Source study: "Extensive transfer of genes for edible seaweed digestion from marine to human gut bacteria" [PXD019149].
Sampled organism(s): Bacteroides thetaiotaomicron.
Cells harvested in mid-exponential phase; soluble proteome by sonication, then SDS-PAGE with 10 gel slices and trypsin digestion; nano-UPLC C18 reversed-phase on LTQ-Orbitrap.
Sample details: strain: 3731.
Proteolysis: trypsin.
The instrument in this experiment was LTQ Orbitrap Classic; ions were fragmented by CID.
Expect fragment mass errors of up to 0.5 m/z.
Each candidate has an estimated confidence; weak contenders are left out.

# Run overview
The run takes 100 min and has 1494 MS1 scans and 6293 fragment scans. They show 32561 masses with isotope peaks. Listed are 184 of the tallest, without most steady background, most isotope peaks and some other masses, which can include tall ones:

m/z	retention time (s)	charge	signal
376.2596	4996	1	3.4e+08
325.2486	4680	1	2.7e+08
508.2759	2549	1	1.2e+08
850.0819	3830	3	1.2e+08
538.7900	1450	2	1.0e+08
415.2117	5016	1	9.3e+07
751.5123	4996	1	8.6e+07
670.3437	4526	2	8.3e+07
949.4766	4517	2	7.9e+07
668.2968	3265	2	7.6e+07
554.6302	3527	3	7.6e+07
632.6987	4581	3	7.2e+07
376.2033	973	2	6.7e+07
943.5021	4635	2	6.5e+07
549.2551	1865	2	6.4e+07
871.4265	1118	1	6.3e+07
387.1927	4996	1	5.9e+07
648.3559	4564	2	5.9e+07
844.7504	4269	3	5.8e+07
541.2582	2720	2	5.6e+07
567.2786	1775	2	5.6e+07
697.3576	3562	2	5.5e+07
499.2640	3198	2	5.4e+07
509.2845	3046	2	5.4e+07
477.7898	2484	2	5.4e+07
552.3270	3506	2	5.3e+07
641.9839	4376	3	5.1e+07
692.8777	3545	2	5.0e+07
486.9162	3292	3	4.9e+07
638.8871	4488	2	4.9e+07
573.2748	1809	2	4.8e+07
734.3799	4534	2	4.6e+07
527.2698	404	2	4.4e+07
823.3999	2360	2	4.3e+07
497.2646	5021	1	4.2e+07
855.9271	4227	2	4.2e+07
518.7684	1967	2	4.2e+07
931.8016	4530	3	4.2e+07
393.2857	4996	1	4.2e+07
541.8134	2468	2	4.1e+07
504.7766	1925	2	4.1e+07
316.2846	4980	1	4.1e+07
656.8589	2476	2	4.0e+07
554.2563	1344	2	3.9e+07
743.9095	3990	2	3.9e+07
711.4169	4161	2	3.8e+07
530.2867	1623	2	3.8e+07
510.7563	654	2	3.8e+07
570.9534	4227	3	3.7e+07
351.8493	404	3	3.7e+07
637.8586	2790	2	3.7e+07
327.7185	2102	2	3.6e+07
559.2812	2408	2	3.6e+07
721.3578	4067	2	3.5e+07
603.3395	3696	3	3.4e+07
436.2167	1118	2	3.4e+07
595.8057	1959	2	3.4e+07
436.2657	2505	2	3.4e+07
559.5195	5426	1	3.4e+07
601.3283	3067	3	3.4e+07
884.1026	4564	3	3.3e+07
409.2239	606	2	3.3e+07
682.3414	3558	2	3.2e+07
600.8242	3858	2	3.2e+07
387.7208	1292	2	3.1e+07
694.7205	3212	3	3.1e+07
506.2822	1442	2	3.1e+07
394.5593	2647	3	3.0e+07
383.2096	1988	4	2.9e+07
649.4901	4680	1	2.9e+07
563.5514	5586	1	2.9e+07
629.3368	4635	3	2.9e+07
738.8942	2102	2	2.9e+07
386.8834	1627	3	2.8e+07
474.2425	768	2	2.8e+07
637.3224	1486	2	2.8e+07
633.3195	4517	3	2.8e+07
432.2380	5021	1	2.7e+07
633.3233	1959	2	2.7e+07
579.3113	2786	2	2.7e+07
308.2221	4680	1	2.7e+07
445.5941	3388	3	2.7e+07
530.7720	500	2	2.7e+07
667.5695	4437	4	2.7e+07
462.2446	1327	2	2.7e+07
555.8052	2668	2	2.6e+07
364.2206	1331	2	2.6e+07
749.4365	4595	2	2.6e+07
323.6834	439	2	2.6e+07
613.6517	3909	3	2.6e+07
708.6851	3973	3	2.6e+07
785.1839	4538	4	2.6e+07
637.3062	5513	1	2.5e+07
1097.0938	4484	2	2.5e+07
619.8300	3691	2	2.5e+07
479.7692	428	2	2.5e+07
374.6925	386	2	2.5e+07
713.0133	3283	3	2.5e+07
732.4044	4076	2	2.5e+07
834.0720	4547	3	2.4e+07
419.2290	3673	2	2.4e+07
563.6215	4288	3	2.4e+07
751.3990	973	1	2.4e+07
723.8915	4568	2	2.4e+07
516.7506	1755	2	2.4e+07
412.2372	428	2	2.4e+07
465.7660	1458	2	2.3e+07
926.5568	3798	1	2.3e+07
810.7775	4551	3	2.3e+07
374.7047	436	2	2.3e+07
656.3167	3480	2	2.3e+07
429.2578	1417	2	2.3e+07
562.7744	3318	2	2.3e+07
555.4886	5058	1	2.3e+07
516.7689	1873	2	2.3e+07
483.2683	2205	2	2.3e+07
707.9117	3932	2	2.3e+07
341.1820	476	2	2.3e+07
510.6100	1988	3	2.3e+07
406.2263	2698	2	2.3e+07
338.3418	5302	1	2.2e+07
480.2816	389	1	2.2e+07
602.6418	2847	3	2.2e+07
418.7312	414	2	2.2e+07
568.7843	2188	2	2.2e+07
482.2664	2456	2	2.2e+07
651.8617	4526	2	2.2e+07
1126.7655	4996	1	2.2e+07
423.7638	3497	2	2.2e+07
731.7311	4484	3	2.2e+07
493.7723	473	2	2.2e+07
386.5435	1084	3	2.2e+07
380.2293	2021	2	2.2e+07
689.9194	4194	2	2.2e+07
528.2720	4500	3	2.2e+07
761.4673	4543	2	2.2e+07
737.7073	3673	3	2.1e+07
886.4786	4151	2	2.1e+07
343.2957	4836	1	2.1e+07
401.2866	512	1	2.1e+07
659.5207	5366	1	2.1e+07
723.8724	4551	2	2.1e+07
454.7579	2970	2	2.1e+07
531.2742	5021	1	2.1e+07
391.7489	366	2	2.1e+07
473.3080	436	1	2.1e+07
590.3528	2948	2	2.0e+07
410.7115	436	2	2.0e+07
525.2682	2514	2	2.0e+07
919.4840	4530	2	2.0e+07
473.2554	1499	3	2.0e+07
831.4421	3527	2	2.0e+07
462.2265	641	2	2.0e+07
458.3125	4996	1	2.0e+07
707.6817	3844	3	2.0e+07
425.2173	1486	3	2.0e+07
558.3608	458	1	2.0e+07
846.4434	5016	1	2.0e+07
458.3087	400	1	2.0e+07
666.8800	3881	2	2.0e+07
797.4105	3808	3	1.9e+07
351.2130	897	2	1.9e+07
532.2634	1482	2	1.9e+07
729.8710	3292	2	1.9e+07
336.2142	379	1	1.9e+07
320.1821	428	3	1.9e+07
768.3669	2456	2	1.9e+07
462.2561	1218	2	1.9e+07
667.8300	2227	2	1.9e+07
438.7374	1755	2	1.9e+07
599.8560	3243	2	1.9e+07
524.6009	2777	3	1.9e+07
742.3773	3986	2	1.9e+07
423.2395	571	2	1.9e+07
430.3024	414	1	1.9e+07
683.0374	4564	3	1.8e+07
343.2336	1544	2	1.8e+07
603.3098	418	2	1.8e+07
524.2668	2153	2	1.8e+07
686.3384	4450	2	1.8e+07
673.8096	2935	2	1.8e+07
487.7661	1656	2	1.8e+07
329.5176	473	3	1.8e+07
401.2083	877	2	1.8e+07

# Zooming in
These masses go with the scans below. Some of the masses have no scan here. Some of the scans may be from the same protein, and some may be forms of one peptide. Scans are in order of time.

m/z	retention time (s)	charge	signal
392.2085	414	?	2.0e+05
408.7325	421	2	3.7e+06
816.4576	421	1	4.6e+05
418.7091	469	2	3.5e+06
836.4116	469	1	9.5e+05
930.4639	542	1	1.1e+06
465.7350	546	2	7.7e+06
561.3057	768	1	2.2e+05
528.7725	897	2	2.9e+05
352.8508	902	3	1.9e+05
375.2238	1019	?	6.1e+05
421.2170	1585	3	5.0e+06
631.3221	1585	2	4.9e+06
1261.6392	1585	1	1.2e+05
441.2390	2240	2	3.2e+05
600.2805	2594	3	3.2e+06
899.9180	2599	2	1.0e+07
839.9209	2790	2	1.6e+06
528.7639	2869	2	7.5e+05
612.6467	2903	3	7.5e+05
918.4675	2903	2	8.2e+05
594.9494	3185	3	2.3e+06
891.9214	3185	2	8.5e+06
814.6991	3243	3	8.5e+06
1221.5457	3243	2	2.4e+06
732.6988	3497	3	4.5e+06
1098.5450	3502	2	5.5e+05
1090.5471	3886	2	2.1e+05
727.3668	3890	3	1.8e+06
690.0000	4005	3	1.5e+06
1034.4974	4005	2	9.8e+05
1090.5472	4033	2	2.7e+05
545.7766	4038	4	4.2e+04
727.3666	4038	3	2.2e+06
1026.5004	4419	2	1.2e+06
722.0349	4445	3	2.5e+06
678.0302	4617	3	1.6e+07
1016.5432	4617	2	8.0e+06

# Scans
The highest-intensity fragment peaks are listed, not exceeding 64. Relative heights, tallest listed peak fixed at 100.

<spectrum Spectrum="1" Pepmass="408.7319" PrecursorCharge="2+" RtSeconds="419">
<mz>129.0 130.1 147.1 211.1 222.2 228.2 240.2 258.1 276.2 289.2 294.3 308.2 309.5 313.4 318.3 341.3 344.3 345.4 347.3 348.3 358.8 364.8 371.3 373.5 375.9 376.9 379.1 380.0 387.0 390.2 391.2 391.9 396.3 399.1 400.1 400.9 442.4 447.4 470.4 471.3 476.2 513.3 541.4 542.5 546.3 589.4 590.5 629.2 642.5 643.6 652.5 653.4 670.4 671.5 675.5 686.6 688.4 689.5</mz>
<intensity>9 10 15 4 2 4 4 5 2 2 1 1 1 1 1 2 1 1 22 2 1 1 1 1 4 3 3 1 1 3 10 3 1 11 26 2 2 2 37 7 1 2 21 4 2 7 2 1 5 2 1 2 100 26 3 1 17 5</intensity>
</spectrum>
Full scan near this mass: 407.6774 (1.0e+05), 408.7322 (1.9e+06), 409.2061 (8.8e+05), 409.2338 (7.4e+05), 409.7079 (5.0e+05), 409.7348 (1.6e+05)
Possible peptides:
1) ARLEAEK (confident)
Fragment ions: 147.1 (y1), 276.2 (y2), 347.3 (y3), 589.4 (y5), 228.2 (b2), 470.4 (b4), 541.4 (b5), 670.4 (b6), 130.1 (y1-NH3), 258.1 (y2-H2O), 211.1 (b2-NH3), 442.4 (a4), 642.5 (a6), 400.1 (precursor-H2O++), 471.3 (b4 iso1), 542.5 (b5 iso1), 590.5 (y5 iso1), 671.5 (b6 iso1)

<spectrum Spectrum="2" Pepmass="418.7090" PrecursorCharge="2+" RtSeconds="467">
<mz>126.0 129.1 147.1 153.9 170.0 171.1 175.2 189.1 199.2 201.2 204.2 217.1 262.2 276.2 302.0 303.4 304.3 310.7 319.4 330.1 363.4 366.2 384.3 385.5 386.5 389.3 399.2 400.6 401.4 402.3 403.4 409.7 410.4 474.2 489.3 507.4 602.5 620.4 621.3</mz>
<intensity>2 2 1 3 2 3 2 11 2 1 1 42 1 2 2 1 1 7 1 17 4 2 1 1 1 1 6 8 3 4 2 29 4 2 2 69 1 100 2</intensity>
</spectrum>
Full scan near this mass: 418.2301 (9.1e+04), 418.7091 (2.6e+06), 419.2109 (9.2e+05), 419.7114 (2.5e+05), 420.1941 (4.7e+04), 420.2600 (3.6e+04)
Possible peptides:
1) SEISGSTR (confident)
Fragment ions: 363.4 (y3), 507.4 (y5), 620.4 (y6), 310.7 (y6++), 217.1 (b2), 330.1 (b3), 402.3 (y4-H2O), 399.2 (b4-H2O), 189.1 (a2), 409.7 (precursor-H2O++), 621.3 (y6 iso1)

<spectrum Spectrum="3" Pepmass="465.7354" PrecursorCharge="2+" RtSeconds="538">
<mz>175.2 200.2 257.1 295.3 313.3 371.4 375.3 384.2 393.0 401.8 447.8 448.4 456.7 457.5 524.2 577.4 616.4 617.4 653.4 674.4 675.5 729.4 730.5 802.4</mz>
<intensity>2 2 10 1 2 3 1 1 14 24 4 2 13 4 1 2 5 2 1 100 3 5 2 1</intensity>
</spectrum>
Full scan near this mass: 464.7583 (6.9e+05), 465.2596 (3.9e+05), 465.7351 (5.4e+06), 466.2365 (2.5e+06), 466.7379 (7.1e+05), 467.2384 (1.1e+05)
Possible peptides:
1) GAQPSDTVR (confident)
Fragment ions: 175.2 (y1), 375.3 (y3), 674.4 (y6), 401.8 (y7++), 257.1 (b3), 393.0 (y7-H2O++), 456.7 (precursor-H2O++), 675.5 (y6 iso1)

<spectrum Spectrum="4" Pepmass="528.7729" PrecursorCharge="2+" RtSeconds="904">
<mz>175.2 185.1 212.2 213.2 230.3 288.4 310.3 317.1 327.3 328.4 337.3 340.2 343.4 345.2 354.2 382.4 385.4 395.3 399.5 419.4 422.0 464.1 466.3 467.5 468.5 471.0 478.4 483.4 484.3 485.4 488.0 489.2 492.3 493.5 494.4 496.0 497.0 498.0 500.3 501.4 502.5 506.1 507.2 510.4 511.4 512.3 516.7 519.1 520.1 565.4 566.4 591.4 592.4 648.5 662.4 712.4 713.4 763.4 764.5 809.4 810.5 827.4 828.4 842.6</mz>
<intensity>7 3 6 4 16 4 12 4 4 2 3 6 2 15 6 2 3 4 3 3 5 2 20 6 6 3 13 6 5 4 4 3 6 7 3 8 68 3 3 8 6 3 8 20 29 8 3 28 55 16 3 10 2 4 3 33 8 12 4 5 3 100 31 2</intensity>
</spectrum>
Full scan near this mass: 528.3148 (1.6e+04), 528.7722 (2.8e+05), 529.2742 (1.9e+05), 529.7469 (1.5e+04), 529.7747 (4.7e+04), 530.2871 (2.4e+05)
Possible peptides:
1) TKDFVAM(ox)TK (confident)
Fragment ions: 395.3 (y3), 466.3 (y4), 565.4 (y5), 712.4 (y6), 827.4 (y7), 478.4 (y8++), 230.3 (b2), 345.2 (b3), 492.3 (b4), 591.4 (b5), 662.4 (b6), 212.2 (b2-H2O), 327.3 (b3-H2O), 520.1 (precursor-H2O++), 467.5 (y4 iso1), 566.4 (y5 iso1), 592.4 (b5 iso1), 713.4 (y6 iso1), 828.4 (y7 iso1)

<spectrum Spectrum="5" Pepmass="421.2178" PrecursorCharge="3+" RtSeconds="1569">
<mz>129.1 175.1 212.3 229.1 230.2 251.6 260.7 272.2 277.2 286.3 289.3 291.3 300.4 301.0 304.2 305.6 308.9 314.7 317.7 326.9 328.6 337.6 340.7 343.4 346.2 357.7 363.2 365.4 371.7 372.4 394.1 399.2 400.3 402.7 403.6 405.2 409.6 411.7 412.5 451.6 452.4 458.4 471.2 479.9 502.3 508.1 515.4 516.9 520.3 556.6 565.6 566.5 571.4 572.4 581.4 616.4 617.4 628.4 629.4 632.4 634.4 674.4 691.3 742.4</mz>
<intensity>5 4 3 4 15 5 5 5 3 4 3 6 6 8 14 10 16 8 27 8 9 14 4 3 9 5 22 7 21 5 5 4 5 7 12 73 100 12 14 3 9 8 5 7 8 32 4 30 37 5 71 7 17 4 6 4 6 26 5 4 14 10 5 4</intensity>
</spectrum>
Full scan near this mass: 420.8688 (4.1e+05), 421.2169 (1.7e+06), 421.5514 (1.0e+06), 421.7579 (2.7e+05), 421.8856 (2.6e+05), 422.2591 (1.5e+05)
Possible peptides:
1) TKIDLGNDTER (confident)
Fragment ions: 175.1 (y1), 304.2 (y2), 405.2 (y3), 520.3 (y4), 634.4 (y5), 317.7 (y5++), 691.3 (y6), 346.2 (y6++), 402.7 (y7++), 516.9 (y9++), 230.2 (b2), 343.4 (b3), 458.4 (b4), 571.4 (b5), 628.4 (b6), 314.7 (b6++), 742.4 (b7), 371.7 (b7++), 479.9 (b9++), 502.3 (y4-H2O), 308.9 (y5-H2O++), 572.4 (b5 iso1), 629.4 (b6 iso1)

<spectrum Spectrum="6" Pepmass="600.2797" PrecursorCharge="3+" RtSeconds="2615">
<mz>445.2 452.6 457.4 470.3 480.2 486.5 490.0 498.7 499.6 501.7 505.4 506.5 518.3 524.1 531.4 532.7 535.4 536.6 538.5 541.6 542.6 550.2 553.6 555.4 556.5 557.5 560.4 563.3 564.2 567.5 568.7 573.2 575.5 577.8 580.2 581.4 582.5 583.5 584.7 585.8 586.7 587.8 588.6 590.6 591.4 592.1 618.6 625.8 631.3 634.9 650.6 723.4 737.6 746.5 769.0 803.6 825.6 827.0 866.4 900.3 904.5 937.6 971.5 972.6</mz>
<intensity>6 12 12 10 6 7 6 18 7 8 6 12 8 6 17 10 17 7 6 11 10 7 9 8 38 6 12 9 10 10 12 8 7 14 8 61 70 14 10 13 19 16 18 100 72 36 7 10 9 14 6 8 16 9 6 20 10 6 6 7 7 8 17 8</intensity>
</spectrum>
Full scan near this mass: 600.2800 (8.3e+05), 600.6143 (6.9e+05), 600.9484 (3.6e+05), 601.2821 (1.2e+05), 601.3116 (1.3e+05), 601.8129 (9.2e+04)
Possible peptides:
1) VGM(ox)NISNYTGDADLNAK (confident)
Fragment ions: 445.2 (y4), 560.4 (y5), 631.3 (y6), 746.5 (y7), 803.6 (y8), 904.5 (y9), 634.9 (y12++), 531.4 (b5), 827.0 (b16++), 582.5 (y11-H2O++)

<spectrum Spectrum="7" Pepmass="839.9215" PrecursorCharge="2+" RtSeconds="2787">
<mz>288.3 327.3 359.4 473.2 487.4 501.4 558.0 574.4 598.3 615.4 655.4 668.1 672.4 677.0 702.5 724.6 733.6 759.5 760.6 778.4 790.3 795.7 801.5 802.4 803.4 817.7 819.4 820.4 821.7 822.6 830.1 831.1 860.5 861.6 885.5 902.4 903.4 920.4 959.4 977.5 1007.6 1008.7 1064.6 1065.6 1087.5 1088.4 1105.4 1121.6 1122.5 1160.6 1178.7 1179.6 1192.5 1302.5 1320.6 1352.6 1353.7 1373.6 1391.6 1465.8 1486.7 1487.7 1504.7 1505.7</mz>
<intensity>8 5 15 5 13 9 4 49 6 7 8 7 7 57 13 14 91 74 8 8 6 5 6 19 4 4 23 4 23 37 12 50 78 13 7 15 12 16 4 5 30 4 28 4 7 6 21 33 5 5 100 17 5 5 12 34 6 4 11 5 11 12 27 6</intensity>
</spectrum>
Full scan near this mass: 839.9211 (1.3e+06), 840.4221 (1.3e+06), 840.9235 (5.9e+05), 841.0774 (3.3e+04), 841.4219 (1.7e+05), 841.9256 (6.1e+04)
Possible peptides:
1) TDAQKQSMRDLVMR (tentative)
Fragment ions: 920.4 (y7), 1007.6 (y8), 1391.6 (y11), 288.3 (b3), 672.4 (b6), 759.5 (b7), 1504.7 (b13), 501.4 (y4-NH3), 615.4 (y5-H2O), 902.4 (y7-H2O), 655.4 (b6-NH3), 1486.7 (b13-H2O), 1487.7 (b13-NH3), 831.1 (precursor-H2O++), 760.6 (b7 iso1), 1008.7 (y8 iso1), 1505.7 (b13 iso1)

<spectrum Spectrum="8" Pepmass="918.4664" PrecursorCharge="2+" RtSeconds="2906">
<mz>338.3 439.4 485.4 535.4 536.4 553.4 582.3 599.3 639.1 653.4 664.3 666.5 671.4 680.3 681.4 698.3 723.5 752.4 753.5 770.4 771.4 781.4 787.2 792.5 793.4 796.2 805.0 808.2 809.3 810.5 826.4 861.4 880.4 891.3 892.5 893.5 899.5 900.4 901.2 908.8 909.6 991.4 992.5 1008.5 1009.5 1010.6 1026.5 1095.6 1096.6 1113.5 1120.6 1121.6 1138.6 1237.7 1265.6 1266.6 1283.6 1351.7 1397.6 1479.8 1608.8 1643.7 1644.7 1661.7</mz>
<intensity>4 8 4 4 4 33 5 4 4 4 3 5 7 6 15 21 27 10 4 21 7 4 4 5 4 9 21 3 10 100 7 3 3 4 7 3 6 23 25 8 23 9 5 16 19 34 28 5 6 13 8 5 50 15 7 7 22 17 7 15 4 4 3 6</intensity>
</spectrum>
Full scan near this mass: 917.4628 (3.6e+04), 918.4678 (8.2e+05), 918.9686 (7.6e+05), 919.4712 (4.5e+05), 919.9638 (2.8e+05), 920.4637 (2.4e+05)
Possible peptides:
1) NIEGANVQTVSGLNTYR (confident)
Fragment ions: 338.3 (y2), 439.4 (y3), 553.4 (y4), 666.5 (y5), 723.5 (y6), 810.5 (y7), 1010.6 (y9), 1138.6 (y10), 1237.7 (y11), 1351.7 (y12), 1479.8 (y14), 1608.8 (y15), 805.0 (y15++), 861.4 (y16++), 485.4 (b5), 599.3 (b6), 698.3 (b7), 826.4 (b8), 1026.5 (b10), 1113.5 (b11), 1283.6 (b13), 535.4 (y4-H2O), 792.5 (y7-H2O), 892.5 (y8-NH3), 1120.6 (y10-H2O), 796.2 (y15-H2O++), 582.3 (b6-NH3), 680.3 (b7-H2O), 681.4 (b7-NH3), 1008.5 (b10-H2O), 1009.5 (b10-NH3), 1095.6 (b11-H2O), 1096.6 (b11-NH3), 1265.6 (b13-H2O), 899.5 (a9), 893.5 (y8-NH3 iso1)

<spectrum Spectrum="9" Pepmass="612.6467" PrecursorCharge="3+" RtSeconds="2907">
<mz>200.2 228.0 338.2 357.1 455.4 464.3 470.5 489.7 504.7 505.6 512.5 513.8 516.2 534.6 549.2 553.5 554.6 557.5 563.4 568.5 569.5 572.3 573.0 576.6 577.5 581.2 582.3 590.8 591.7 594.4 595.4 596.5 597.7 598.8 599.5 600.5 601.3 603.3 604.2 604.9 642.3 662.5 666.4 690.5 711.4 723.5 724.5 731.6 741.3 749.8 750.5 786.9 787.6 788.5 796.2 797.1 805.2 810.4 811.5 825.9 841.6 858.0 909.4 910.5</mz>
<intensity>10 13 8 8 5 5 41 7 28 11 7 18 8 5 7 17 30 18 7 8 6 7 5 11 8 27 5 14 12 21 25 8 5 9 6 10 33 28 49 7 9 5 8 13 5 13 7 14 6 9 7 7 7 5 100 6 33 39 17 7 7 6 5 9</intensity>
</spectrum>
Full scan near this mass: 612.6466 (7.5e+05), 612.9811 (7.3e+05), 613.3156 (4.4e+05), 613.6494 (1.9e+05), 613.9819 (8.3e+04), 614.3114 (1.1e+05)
Same neutral mass as scan 8, at another charge and at about the same time. The peaks in common include scan 8's y2, y4, y5, y6, y7 and y15++.
Possible peptides:
1) NIEGANVQTVSGLNTYR (confident)
Fragment ions: 338.2 (y2), 553.5 (y4), 666.4 (y5), 723.5 (y6), 810.4 (y7), 805.2 (y15++), 228.0 (b2), 357.1 (b3), 464.3 (b9++), 513.8 (b10++), 557.5 (b11++), 642.3 (b13++), 749.8 (b15++), 731.6 (y14-H2O++), 581.2 (b6-H2O), 690.5 (b14-H2O++), 200.2 (a2), 724.5 (y6 iso1), 811.5 (y7 iso1)

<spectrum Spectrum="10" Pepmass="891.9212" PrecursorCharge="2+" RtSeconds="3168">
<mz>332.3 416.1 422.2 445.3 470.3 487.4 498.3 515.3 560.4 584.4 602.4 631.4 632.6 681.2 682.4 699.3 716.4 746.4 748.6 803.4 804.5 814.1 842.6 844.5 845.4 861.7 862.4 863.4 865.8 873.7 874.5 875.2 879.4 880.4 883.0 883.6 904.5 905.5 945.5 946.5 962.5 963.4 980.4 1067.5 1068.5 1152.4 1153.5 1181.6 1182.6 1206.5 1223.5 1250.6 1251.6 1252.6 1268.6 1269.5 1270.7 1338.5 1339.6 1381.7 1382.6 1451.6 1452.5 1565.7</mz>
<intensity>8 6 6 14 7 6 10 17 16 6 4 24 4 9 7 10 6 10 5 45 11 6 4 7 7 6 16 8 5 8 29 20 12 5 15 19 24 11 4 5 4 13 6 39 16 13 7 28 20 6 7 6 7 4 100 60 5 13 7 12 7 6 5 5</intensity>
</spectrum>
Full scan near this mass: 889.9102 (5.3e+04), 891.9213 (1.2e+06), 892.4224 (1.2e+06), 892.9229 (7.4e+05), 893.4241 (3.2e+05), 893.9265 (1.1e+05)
Relative to scan 6, the neutral mass is about 15.99 Da lighter. Shared peaks include scan 6's y4, y5, y6, y7, y8 and y9. Shifted by that mass: scan 6's b5 to 515.3.
Possible peptides:
1) VGMNISNYTGDADLNAK (confident)
Fragment ions: 332.3 (y3), 445.3 (y4), 560.4 (y5), 631.4 (y6), 746.4 (y7), 803.4 (y8), 904.5 (y9), 1067.5 (y10), 1181.6 (y11), 1268.6 (y12), 1381.7 (y13), 748.6 (y14++), 814.1 (y15++), 842.6 (y16++), 515.3 (b5), 602.4 (b6), 716.4 (b7), 879.4 (b8), 980.4 (b9), 1152.4 (b11), 1223.5 (b12), 1338.5 (b13), 1451.6 (b14), 1565.7 (b15), 1250.6 (y12-H2O), 1251.6 (y12-NH3), 498.3 (b5-NH3), 584.4 (b6-H2O), 699.3 (b7-NH3), 862.4 (b8-NH3), 962.5 (b9-H2O), 963.4 (b9-NH3), 1206.5 (b12-NH3), 487.4 (a5), 883.0 (precursor-H2O++), 632.6 (y6 iso1), 804.5 (y8 iso1), 863.4 (b8-NH3 iso1), 880.4 (b8 iso1), 905.5 (y9 iso1), 1068.5 (y10 iso1), 1153.5 (b11 iso1), 1182.6 (y11 iso1), 1252.6 (y12-NH3 iso1), 1269.5 (y12 iso1), 1339.6 (b13 iso1), 1382.6 (y13 iso1), 1452.5 (b14 iso1)

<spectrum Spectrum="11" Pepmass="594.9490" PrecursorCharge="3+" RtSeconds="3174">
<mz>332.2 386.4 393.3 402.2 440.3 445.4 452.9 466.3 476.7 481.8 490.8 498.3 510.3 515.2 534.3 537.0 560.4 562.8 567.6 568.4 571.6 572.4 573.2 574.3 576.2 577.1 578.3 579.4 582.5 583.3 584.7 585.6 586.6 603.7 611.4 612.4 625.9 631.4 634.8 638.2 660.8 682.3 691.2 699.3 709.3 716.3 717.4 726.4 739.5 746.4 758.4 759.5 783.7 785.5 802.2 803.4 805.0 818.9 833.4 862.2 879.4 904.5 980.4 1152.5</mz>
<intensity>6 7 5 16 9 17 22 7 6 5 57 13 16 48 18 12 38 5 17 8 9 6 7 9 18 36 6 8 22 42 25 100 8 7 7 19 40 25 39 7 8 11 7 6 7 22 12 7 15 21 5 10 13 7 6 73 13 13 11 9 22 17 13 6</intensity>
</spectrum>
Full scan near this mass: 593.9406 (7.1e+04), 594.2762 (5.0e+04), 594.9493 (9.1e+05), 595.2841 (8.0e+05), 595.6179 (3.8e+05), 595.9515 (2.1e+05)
The same neutral mass as scan 10, at another charge and at about the same time. Recurring here: that scan's b11, y3, y4, y5, y6, y7, y8 and y9.
Possible peptides:
1) VGMNISNYTGDADLNAK (confident)
Fragment ions: 332.2 (y3), 445.4 (y4), 560.4 (y5), 631.4 (y6), 746.4 (y7), 803.4 (y8), 904.5 (y9), 452.9 (y9++), 534.3 (y10++), 634.8 (y12++), 691.2 (y13++), 515.2 (b5), 716.3 (b7), 879.4 (b8), 440.3 (b8++), 980.4 (b9), 490.8 (b9++), 1152.5 (b11), 577.1 (b11++), 612.4 (b12++), 726.4 (b14++), 783.7 (b15++), 818.9 (b16++), 393.3 (y8-H2O++), 625.9 (y12-H2O++), 682.3 (y13-H2O++), 739.5 (y14-H2O++), 805.0 (y15-H2O++), 833.4 (y16-H2O++), 498.3 (b5-NH3), 699.3 (b7-NH3), 481.8 (b9-H2O++), 510.3 (b10-H2O++), 660.8 (b13-H2O++), 402.2 (b4 or y8++), 717.4 (b7 iso1)

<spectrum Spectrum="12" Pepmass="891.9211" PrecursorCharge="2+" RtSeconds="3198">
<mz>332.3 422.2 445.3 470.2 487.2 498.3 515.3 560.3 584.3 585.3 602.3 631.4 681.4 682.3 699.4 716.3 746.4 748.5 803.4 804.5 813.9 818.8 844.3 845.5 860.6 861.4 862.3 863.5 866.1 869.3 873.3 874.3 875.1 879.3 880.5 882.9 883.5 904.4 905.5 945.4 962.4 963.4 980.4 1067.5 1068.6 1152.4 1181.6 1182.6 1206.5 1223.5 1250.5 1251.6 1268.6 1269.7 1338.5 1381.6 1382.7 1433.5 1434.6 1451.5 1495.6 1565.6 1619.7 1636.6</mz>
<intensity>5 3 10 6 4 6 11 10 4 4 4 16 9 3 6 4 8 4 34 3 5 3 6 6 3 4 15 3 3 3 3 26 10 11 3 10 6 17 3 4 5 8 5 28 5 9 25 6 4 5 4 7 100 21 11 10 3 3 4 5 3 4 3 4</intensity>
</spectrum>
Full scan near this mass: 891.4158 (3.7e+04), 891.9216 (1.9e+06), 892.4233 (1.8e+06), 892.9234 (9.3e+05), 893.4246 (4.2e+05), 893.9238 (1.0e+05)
Same precursor as scan 10. Shared peaks include that scan's y8, y9, y10, y11, y12, y13, y14++ and y15++.
Possible peptides:
1) VGMNISNYTGDADLNAK (confident)
Fragment ions: 332.3 (y3), 445.3 (y4), 560.3 (y5), 631.4 (y6), 746.4 (y7), 803.4 (y8), 904.4 (y9), 1067.5 (y10), 1181.6 (y11), 1268.6 (y12), 1381.6 (y13), 1495.6 (y14), 748.5 (y14++), 813.9 (y15++), 515.3 (b5), 602.3 (b6), 716.3 (b7), 879.3 (b8), 980.4 (b9), 1152.4 (b11), 1223.5 (b12), 1338.5 (b13), 1451.5 (b14), 1565.6 (b15), 1250.5 (y12-H2O), 1251.6 (y12-NH3), 498.3 (b5-NH3), 584.3 (b6-H2O), 585.3 (b6-NH3), 699.4 (b7-NH3), 861.4 (b8-H2O), 862.3 (b8-NH3), 962.4 (b9-H2O), 963.4 (b9-NH3), 1206.5 (b12-NH3), 1434.6 (b14-NH3), 1619.7 (b16-NH3), 487.2 (a5), 882.9 (precursor-H2O++), 804.5 (y8 iso1), 863.5 (b8-NH3 iso1), 880.5 (b8 iso1), 905.5 (y9 iso1), 1068.6 (y10 iso1), 1182.6 (y11 iso1), 1269.7 (y12 iso1), 1382.7 (y13 iso1)

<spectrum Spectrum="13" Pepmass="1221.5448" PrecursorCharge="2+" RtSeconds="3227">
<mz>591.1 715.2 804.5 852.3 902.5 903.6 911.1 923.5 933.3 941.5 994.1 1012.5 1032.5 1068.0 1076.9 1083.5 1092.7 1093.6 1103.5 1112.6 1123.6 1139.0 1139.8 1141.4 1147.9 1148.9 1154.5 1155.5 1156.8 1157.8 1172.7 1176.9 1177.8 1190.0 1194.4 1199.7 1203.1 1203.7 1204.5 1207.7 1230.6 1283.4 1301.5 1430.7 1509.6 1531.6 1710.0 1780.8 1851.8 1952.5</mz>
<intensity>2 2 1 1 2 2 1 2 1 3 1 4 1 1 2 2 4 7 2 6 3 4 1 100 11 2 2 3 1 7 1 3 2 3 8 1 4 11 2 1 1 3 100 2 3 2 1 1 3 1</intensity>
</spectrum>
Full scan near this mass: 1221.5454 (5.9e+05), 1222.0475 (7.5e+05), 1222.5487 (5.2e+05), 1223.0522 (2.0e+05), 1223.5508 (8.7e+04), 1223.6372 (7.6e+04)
Possible peptides:
1) AAAEAPAEEATEAPAEEAAATEAAAE (fairly confident)
Fragment ions: 591.1 (y6), 933.3 (y10), 1301.5 (y14), 1430.7 (y15), 1012.5 (b11), 1141.4 (b12), 1509.6 (b16), 1780.8 (b19), 1851.8 (b20), 715.2 (y8-H2O), 1283.4 (y14-H2O), 1123.6 (b12-H2O), 1194.4 (b13-H2O)

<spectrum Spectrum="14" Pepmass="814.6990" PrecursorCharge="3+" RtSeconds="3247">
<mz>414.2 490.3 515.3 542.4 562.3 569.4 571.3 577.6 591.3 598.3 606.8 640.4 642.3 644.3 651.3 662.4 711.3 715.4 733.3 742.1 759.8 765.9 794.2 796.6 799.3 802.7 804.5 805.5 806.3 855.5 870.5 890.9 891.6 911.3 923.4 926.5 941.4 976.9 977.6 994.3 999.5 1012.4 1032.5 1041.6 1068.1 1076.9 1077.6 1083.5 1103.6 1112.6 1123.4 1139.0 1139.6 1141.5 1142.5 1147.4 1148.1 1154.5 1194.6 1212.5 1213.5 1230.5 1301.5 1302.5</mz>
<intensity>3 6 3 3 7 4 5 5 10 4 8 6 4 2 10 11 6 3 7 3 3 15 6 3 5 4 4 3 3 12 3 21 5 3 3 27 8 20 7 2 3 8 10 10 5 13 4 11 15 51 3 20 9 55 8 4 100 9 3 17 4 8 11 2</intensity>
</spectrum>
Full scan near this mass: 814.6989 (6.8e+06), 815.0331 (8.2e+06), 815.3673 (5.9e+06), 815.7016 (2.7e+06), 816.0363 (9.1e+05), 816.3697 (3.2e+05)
The same neutral mass as scan 13, at another charge and at about the same time. Shared peaks include scan 13's b11, b12, y6 and y14.
Possible peptides:
1) AAAEAPAEEATEAPAEEAAATEAAAE (fairly confident)
Fragment ions: 490.3 (y5), 591.3 (y6), 662.4 (y7), 733.3 (y8), 1230.5 (y13), 1301.5 (y14), 414.2 (b5), 711.3 (b8), 911.3 (b10), 1012.4 (b11), 1141.5 (b12), 1212.5 (b13), 855.5 (b18++), 890.9 (b19++), 926.5 (b20++), 976.9 (b21++), 1041.6 (b22++), 1076.9 (b23++), 1112.6 (b24++), 1148.1 (b25++), 644.3 (y7-H2O), 1123.4 (b12-H2O), 1032.5 (b22-H2O++), 1103.6 (b24-H2O++), 1139.0 (b25-H2O++), 1142.5 (b12 iso1), 1213.5 (b13 iso1), 1302.5 (y14 iso1)

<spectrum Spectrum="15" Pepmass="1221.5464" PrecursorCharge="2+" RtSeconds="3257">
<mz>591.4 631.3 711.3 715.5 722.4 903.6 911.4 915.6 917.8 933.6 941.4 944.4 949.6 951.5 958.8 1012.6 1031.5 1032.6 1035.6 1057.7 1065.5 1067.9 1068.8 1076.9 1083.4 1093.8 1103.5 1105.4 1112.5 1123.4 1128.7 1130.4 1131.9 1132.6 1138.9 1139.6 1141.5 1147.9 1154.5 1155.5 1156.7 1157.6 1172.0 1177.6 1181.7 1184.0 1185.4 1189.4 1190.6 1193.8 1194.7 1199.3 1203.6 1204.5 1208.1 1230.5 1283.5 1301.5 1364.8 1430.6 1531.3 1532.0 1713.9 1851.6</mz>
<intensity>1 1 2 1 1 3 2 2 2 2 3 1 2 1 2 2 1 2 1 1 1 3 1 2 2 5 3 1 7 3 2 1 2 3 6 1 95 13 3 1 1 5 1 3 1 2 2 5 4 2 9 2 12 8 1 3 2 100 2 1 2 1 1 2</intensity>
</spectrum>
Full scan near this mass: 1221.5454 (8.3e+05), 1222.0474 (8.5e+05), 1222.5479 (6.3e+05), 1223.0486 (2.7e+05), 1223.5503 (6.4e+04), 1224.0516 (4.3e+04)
The same neutral mass as scan 14, in a different charge state and at about the same time. The peaks in common include scan 14's b11, b12, y13 and y14.
Possible peptides:
1) AAAEAPAEEATEAPAEEAAATEAAAE (fairly confident)
Fragment ions: 1230.5 (y13), 1301.5 (y14), 1012.6 (b11), 1141.5 (b12), 1851.6 (b20), 1123.4 (b12-H2O), 1194.7 (b13-H2O)

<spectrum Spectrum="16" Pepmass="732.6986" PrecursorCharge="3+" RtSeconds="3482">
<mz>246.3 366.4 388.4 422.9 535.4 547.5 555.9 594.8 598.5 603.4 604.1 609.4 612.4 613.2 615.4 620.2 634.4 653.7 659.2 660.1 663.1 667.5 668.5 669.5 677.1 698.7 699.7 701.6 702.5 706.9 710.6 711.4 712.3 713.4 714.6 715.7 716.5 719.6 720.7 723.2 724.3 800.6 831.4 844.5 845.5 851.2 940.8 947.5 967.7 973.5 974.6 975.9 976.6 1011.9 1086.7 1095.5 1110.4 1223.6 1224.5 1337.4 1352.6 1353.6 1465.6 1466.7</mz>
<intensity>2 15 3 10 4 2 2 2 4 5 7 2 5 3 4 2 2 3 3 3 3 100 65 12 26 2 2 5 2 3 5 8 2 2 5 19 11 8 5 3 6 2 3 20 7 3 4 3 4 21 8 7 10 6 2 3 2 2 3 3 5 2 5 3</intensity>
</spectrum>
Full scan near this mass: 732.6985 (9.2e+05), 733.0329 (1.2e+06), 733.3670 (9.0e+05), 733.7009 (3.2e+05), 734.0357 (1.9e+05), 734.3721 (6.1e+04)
Possible peptides:
1) KDGNSINAM(ox)YLELPVM(ox)AAAR (confident)
Fragment ions: 246.3 (y2), 388.4 (y4), 634.4 (y6), 366.4 (y7++), 844.5 (y8), 422.9 (y8++), 973.5 (y9), 1086.7 (y10), 615.4 (b6), 947.5 (b9), 1110.4 (b10), 555.9 (b10++), 1223.6 (b11), 612.4 (b11++), 1352.6 (b12), 677.1 (b12++), 1465.6 (b13), 831.4 (b15++), 975.9 (b18++), 711.4 (b7-H2O), 845.5 (y8 iso1), 974.6 (y9 iso1), 1353.6 (b12 iso1), 1466.7 (b13 iso1)

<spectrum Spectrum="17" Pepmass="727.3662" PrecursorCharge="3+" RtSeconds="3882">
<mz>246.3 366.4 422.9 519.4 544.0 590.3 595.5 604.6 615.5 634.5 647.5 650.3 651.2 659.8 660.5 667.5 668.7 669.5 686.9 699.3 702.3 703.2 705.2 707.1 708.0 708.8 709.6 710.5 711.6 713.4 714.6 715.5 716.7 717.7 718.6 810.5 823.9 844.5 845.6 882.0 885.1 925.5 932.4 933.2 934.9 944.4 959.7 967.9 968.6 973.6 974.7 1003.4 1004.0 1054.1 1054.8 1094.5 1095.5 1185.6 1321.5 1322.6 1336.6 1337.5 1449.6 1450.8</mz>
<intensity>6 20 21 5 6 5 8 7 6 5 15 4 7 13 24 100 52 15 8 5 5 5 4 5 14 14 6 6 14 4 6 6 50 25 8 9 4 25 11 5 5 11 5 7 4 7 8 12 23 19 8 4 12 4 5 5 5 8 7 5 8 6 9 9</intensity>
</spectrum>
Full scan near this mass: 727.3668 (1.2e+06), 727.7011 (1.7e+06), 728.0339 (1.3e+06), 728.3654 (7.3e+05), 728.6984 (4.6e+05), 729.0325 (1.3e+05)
Compared with scan 16, the neutral mass is about 16.00 Da lighter. The peaks in common include that scan's b6, y2, y6, y7++, y8, y8++ and y9. Moved by the same mass, divided by the ion's charge: scan 16's b10 to 1094.5, b11++ to 604.6, b12 to 1336.6, b13 to 1449.6, b18++ to 967.9.
Possible peptides:
1) KDGNSINAMYLELPVM(ox)AAAR (confident)
Fragment ions: 246.3 (y2), 634.5 (y6), 366.4 (y7++), 844.5 (y8), 422.9 (y8++), 973.6 (y9), 544.0 (y10++), 615.5 (b6), 1094.5 (b10), 604.6 (b11++), 1336.6 (b12), 1449.6 (b13), 967.9 (b18++), 1003.4 (b19++), 713.4 (y7-H2O), 659.8 (b12-H2O++), 716.7 (b13-H2O++ or b13-NH3++), 845.6 (y8 iso1), 974.7 (y9 iso1), 1337.5 (b12 iso1), 1450.8 (b13 iso1)

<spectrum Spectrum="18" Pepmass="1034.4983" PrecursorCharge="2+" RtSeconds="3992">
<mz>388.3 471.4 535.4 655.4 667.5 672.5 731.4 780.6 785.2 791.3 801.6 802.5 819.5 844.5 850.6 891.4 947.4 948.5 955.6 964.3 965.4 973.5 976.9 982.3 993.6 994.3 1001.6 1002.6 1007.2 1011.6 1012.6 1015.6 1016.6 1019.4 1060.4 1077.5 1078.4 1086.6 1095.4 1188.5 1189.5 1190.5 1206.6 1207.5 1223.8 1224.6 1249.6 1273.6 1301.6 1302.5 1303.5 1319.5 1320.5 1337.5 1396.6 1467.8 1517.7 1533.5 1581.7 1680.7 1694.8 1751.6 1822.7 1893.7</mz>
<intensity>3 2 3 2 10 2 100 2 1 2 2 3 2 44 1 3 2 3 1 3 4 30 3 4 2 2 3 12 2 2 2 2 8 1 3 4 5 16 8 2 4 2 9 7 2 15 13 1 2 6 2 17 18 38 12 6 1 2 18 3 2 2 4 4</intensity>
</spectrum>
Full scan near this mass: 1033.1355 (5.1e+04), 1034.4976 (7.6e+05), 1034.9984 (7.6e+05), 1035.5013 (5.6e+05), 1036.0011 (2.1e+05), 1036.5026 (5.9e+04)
Relative to scan 17, this peptide measures about 112.09 Da lighter. Recurring here: that scan's y8 and y9. Moved by the same mass: that scan's b10 to 982.3 (b9 here), b12 to 1224.6 (b11 here), b13 to 1337.5 (b12 here).
Possible peptides:
1) DGNSINAM(ox)YLELPVM(ox)AAAR (confident)
Fragment ions: 388.3 (y4), 731.4 (y7), 844.5 (y8), 973.5 (y9), 1086.6 (y10), 1249.6 (y11), 1396.6 (y12), 1467.8 (y13), 1581.7 (y14), 891.4 (y16++), 948.5 (y17++), 976.9 (y18++), 982.3 (b9), 1095.4 (b10), 1224.6 (b11), 1337.5 (b12), 1533.5 (b14), 1680.7 (b15), 1822.7 (b17), 1893.7 (b18), 655.4 (b7-NH3), 802.5 (b8-NH3), 964.3 (b9-H2O), 965.4 (b9-NH3), 1077.5 (b10-H2O), 1078.4 (b10-NH3), 1206.6 (b11-H2O), 1319.5 (b12-H2O), 1320.5 (b12-NH3)

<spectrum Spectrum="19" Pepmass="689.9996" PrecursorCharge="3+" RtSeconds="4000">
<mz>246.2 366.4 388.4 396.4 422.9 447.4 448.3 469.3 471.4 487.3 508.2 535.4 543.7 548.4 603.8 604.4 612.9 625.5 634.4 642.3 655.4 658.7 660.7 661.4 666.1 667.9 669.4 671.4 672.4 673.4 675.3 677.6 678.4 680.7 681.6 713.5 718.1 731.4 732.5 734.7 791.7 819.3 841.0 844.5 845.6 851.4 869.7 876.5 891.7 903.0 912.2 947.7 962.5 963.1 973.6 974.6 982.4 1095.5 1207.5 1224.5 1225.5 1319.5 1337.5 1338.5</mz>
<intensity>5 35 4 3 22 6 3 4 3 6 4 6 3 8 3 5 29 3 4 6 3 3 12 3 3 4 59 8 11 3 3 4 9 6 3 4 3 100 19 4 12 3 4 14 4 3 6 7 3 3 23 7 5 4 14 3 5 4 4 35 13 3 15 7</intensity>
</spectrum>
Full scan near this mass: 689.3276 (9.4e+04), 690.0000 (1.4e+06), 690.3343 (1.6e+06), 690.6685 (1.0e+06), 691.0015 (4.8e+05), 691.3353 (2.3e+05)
Same neutral mass as scan 18, at another charge and at about the same time. The peaks in common include that scan's b10, b11, b12, y4, y7, y8, y9 and y16++.
Possible peptides:
1) DGNSINAM(ox)YLELPVM(ox)AAAR (confident)
Fragment ions: 246.2 (y2), 388.4 (y4), 535.4 (y5), 634.4 (y6), 731.4 (y7), 366.4 (y7++), 844.5 (y8), 422.9 (y8++), 973.6 (y9), 625.5 (y11++), 734.7 (y13++), 791.7 (y14++), 891.7 (y16++), 672.4 (b7), 819.3 (b8), 982.4 (b9), 1095.5 (b10), 548.4 (b10++), 1224.5 (b11), 612.9 (b11++), 1337.5 (b12), 669.4 (b12++), 841.0 (b15++), 876.5 (b16++), 912.2 (b17++), 947.7 (b18++), 713.5 (y7-H2O), 469.3 (b5-H2O), 655.4 (b7-NH3), 603.8 (b11-H2O++), 660.7 (b12-H2O++), 673.4 (b7 iso1), 732.5 (y7 iso1), 845.6 (y8 iso1), 974.6 (y9 iso1), 1225.5 (b11 iso1), 1338.5 (b12 iso1)

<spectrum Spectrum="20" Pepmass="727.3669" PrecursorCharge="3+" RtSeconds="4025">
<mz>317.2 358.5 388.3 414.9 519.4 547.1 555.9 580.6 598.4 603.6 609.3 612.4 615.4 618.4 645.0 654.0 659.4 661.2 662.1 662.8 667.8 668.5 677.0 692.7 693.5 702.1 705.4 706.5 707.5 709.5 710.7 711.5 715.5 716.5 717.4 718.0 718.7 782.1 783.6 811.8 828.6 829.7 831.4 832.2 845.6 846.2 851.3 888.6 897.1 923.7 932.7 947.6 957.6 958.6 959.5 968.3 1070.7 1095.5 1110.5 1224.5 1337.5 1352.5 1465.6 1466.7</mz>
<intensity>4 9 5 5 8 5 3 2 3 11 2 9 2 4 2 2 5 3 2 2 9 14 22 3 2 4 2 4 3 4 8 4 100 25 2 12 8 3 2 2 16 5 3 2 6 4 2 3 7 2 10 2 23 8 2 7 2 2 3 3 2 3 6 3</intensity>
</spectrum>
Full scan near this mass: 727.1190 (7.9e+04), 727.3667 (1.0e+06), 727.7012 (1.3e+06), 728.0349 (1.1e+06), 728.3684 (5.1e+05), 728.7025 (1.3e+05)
Against scan 16, the neutral mass is about 16.00 Da lighter. Recurring here: that scan's b9, b10, b10++, b11++, b12, b12++, b13 and y4. Moved by the same mass, divided by the ion's charge: scan 16's b18++ to 968.3, y6 to 618.4, y7++ to 358.5, y8 to 828.6, y9 to 957.6.
Possible peptides:
1) KDGNSINAM(ox)YLELPVMAAAR (confident)
Fragment ions: 317.2 (y3), 388.3 (y4), 519.4 (y5), 618.4 (y6), 715.5 (y7), 358.5 (y7++), 828.6 (y8), 957.6 (y9), 1070.7 (y10), 615.4 (b6), 947.6 (b9), 1110.5 (b10), 555.9 (b10++), 612.4 (b11++), 1352.5 (b12), 677.0 (b12++), 1465.6 (b13), 782.1 (b14++), 897.1 (b16++), 932.7 (b17++), 968.3 (b18++), 598.4 (b6-NH3), 667.8 (b12-H2O++), 716.5 (y7 iso1), 829.7 (y8 iso1), 958.6 (y9 iso1), 1466.7 (b13 iso1)

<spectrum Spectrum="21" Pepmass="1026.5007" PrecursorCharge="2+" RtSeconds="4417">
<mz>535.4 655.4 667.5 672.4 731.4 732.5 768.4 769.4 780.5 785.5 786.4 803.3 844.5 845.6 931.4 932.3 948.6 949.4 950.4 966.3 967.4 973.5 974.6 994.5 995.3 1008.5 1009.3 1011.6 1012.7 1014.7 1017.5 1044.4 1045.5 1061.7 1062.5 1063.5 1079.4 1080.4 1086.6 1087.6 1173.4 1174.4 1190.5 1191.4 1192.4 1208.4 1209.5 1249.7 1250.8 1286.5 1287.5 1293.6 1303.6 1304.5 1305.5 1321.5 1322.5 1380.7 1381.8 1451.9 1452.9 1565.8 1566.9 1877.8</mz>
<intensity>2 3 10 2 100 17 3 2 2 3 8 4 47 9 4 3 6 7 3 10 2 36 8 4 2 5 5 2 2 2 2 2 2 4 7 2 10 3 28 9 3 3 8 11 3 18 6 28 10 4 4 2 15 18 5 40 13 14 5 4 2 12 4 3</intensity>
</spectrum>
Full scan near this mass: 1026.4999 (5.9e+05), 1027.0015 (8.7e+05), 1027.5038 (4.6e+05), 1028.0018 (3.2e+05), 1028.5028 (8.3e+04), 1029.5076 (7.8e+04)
Against scan 19, the neutral mass is about 15.99 Da lighter. The peaks in common include that scan's b7, y5, y7, y8 and y9. Moved by the same mass: that scan's b8 to 803.3, b9 to 966.3, b10 to 1079.4, b11 to 1208.4, b12 to 1321.5.
Possible peptides:
1) DGNSINAMYLELPVM(ox)AAAR (confident)
Fragment ions: 535.4 (y5), 731.4 (y7), 844.5 (y8), 973.5 (y9), 1086.6 (y10), 1249.7 (y11), 1380.7 (y12), 1565.8 (y14), 672.4 (b7), 803.3 (b8), 966.3 (b9), 1079.4 (b10), 1208.4 (b11), 1321.5 (b12), 1877.8 (b18), 655.4 (b7-NH3), 786.4 (b8-NH3), 949.4 (b9-NH3), 1062.5 (b10-NH3), 1190.5 (b11-H2O), 1191.4 (b11-NH3), 1303.6 (b12-H2O), 1304.5 (b12-NH3), 1293.6 (a12), 1017.5 (precursor-H2O++), 732.5 (y7 iso1), 845.6 (y8 iso1), 950.4 (b9-NH3 iso1), 967.4 (b9 iso1), 974.6 (y9 iso1), 1063.5 (b10-NH3 iso1), 1080.4 (b10 iso1), 1087.6 (y10 iso1), 1192.4 (b11-NH3 iso1), 1209.5 (b11 iso1), 1250.8 (y11 iso1), 1305.5 (b12-NH3 iso1), 1322.5 (b12 iso1), 1381.8 (y12 iso1), 1566.9 (y14 iso1)

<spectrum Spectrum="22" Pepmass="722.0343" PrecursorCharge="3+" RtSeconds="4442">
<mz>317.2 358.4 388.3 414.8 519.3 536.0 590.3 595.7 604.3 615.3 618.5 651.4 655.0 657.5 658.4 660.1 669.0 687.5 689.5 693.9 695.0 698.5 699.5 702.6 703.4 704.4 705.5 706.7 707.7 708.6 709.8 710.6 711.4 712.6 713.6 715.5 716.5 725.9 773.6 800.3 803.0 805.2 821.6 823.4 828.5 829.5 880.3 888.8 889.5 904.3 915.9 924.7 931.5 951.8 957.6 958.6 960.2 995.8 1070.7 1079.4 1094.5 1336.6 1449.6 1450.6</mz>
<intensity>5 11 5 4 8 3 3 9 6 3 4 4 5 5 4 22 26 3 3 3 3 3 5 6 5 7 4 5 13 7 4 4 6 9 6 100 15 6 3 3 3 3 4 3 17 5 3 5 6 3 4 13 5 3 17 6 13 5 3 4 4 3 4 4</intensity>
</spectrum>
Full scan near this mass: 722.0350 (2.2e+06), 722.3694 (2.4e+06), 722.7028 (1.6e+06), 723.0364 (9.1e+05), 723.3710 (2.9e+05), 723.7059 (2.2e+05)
Against scan 17, this peptide measures about 16.00 Da lighter. The peaks in common include scan 17's b6, b10, b11++ and b12. Shifted by that mass, divided by the ion's charge: scan 17's b18++ to 960.2, b19++ to 995.8, y6 to 618.5, y7++ to 358.4, y8 to 828.5.
Possible peptides:
1) KDGNSINAMYLELPVMAAAR (confident)
Fragment ions: 317.2 (y3), 388.3 (y4), 519.3 (y5), 618.5 (y6), 715.5 (y7), 358.4 (y7++), 828.5 (y8), 414.8 (y8++), 957.6 (y9), 1070.7 (y10), 536.0 (y10++), 615.3 (b6), 931.5 (b9), 1094.5 (b10), 604.3 (b11++), 1336.6 (b12), 669.0 (b12++), 924.7 (b17++), 960.2 (b18++), 995.8 (b19++), 698.5 (y7-NH3), 711.4 (b7-H2O), 660.1 (b12-H2O++), 595.7 (b11-H2O++ or b11-NH3++), 716.5 (y7 iso1), 829.5 (y8 iso1), 958.6 (y9 iso1)

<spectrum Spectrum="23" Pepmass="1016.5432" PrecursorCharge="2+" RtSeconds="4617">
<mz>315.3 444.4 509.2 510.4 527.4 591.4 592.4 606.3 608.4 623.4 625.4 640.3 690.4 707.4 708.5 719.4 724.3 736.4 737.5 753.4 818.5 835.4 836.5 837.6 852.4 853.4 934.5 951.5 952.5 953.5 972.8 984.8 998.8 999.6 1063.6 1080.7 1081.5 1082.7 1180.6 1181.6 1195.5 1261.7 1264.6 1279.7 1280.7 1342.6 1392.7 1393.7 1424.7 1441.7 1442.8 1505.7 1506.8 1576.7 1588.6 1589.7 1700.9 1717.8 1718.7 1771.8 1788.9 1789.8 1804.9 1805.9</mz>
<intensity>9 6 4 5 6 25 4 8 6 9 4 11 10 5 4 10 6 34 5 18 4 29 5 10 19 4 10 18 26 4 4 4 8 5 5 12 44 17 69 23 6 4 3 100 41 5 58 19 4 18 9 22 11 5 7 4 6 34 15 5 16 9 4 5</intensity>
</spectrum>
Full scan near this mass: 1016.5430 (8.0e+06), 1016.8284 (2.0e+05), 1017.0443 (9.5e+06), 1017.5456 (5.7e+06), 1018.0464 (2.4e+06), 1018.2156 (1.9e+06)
Possible peptides:
1) VQNNALIVVEDFVFEAPK (confident)
Fragment ions: 315.3 (y3), 444.4 (y4), 591.4 (y5), 690.4 (y6), 837.6 (y7), 952.5 (y8), 1081.5 (y9), 1180.6 (y10), 1279.7 (y11), 1392.7 (y12), 1505.7 (y13), 1576.7 (y14), 1804.9 (y16), 527.4 (b5), 640.3 (b6), 753.4 (b7), 852.4 (b8), 951.5 (b9), 1080.7 (b10), 1195.5 (b11), 1342.6 (b12), 1441.7 (b13), 1717.8 (b15), 1788.9 (b16), 1261.7 (y11-H2O), 509.2 (b5-H2O), 510.4 (b5-NH3), 623.4 (b6-NH3), 736.4 (b7-NH3), 835.4 (b8-NH3), 1424.7 (b13-NH3), 1700.9 (b15-NH3), 1771.8 (b16-NH3), 934.5 (y8-H2O or b9-NH3), 592.4 (y5 iso1), 737.5 (b7-NH3 iso1), 836.5 (b8-NH3 iso1), 853.4 (b8 iso1), 953.5 (y8 iso1), 1082.7 (y9 iso1), 1181.6 (y10 iso1), 1280.7 (y11 iso1), 1393.7 (y12 iso1), 1442.8 (b13 iso1), 1506.8 (y13 iso1), 1718.7 (b15 iso1), 1789.8 (b16 iso1), 1805.9 (y16 iso1)

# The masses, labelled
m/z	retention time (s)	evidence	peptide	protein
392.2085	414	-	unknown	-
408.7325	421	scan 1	ARLEAEK	rpsP
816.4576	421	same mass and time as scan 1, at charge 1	ARLEAEK	rpsP
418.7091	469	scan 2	SEISGSTR	rplD
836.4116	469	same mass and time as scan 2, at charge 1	SEISGSTR	rplD
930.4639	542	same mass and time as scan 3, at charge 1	GAQPSDTVR	rpsP
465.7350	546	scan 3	GAQPSDTVR	rpsP
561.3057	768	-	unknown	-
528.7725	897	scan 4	TKDFVAM(ox)TK	rplD
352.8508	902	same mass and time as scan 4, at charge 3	TKDFVAM(ox)TK	rplD
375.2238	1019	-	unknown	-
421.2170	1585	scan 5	TKIDLGNDTER	PorT family protein (A0A139KJU6)
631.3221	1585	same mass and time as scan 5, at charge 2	TKIDLGNDTER	PorT family protein (A0A139KJU6)
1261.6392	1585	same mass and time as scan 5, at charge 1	TKIDLGNDTER	PorT family protein (A0A139KJU6)
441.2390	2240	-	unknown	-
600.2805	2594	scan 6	VGM(ox)NISNYTGDADLNAK	PorT family protein (A0A139KJU6)
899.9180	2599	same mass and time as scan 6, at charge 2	VGM(ox)NISNYTGDADLNAK	PorT family protein (A0A139KJU6)
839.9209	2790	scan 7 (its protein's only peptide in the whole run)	TDAQKQSMRDLVMR (uncertain)	N-acetylmuramoyl-L-alanine amidase (A0AB38UF15), if the peptide is right (rests on one peptide)
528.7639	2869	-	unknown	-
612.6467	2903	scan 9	NIEGANVQTVSGLNTYR	rplD
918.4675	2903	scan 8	NIEGANVQTVSGLNTYR	rplD
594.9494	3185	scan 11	VGMNISNYTGDADLNAK	PorT family protein (A0A139KJU6)
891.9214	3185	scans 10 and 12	VGMNISNYTGDADLNAK	PorT family protein (A0A139KJU6)
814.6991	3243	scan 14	AAAEAPAEEATEAPAEEAAATEAAAE	rpsP
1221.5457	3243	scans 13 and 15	AAAEAPAEEATEAPAEEAAATEAAAE	rpsP
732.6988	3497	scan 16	KDGNSINAM(ox)YLELPVM(ox)AAAR	PorT family protein (A0A139KJU6)
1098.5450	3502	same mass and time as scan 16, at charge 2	KDGNSINAM(ox)YLELPVM(ox)AAAR	PorT family protein (A0A139KJU6)
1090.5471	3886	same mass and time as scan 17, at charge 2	KDGNSINAMYLELPVM(ox)AAAR	PorT family protein (A0A139KJU6)
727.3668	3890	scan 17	KDGNSINAMYLELPVM(ox)AAAR	PorT family protein (A0A139KJU6)
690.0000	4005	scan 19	DGNSINAM(ox)YLELPVM(ox)AAAR	PorT family protein (A0A139KJU6)
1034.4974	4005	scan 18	DGNSINAM(ox)YLELPVM(ox)AAAR	PorT family protein (A0A139KJU6)
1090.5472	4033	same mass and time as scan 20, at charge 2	KDGNSINAM(ox)YLELPVMAAAR	PorT family protein (A0A139KJU6)
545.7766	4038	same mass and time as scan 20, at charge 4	KDGNSINAM(ox)YLELPVMAAAR	PorT family protein (A0A139KJU6)
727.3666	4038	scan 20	KDGNSINAM(ox)YLELPVMAAAR	PorT family protein (A0A139KJU6)
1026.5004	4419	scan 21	DGNSINAMYLELPVM(ox)AAAR	PorT family protein (A0A139KJU6)
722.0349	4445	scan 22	KDGNSINAMYLELPVMAAAR	PorT family protein (A0A139KJU6)
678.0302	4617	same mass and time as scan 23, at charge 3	VQNNALIVVEDFVFEAPK	rplD
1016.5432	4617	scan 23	VQNNALIVVEDFVFEAPK	rplD

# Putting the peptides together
- Scans 1, 3, 13, 14 and 15: 3 peptides of Small ribosomal subunit protein bS16 (rpsP, Q9RQ15). These scans cover residues 63-71, 131-137 and 159-184 of its 184 residues.
- Scans 2, 4, 8, 9 and 23: 4 peptides of Large ribosomal subunit protein uL4 (rplD, Q8A477). These scans cover residues 55-62, 118-144 and 170-186 of its 208 residues.
- Scans 5, 6, 10, 11, 12, 16, 17, 18, 19, 20, 21 and 22: 4 peptides of PorT family protein (BatF92_23910, A0A139KJU6). These scans cover residues 28-44, 76-95 and 120-130 of its 190 residues.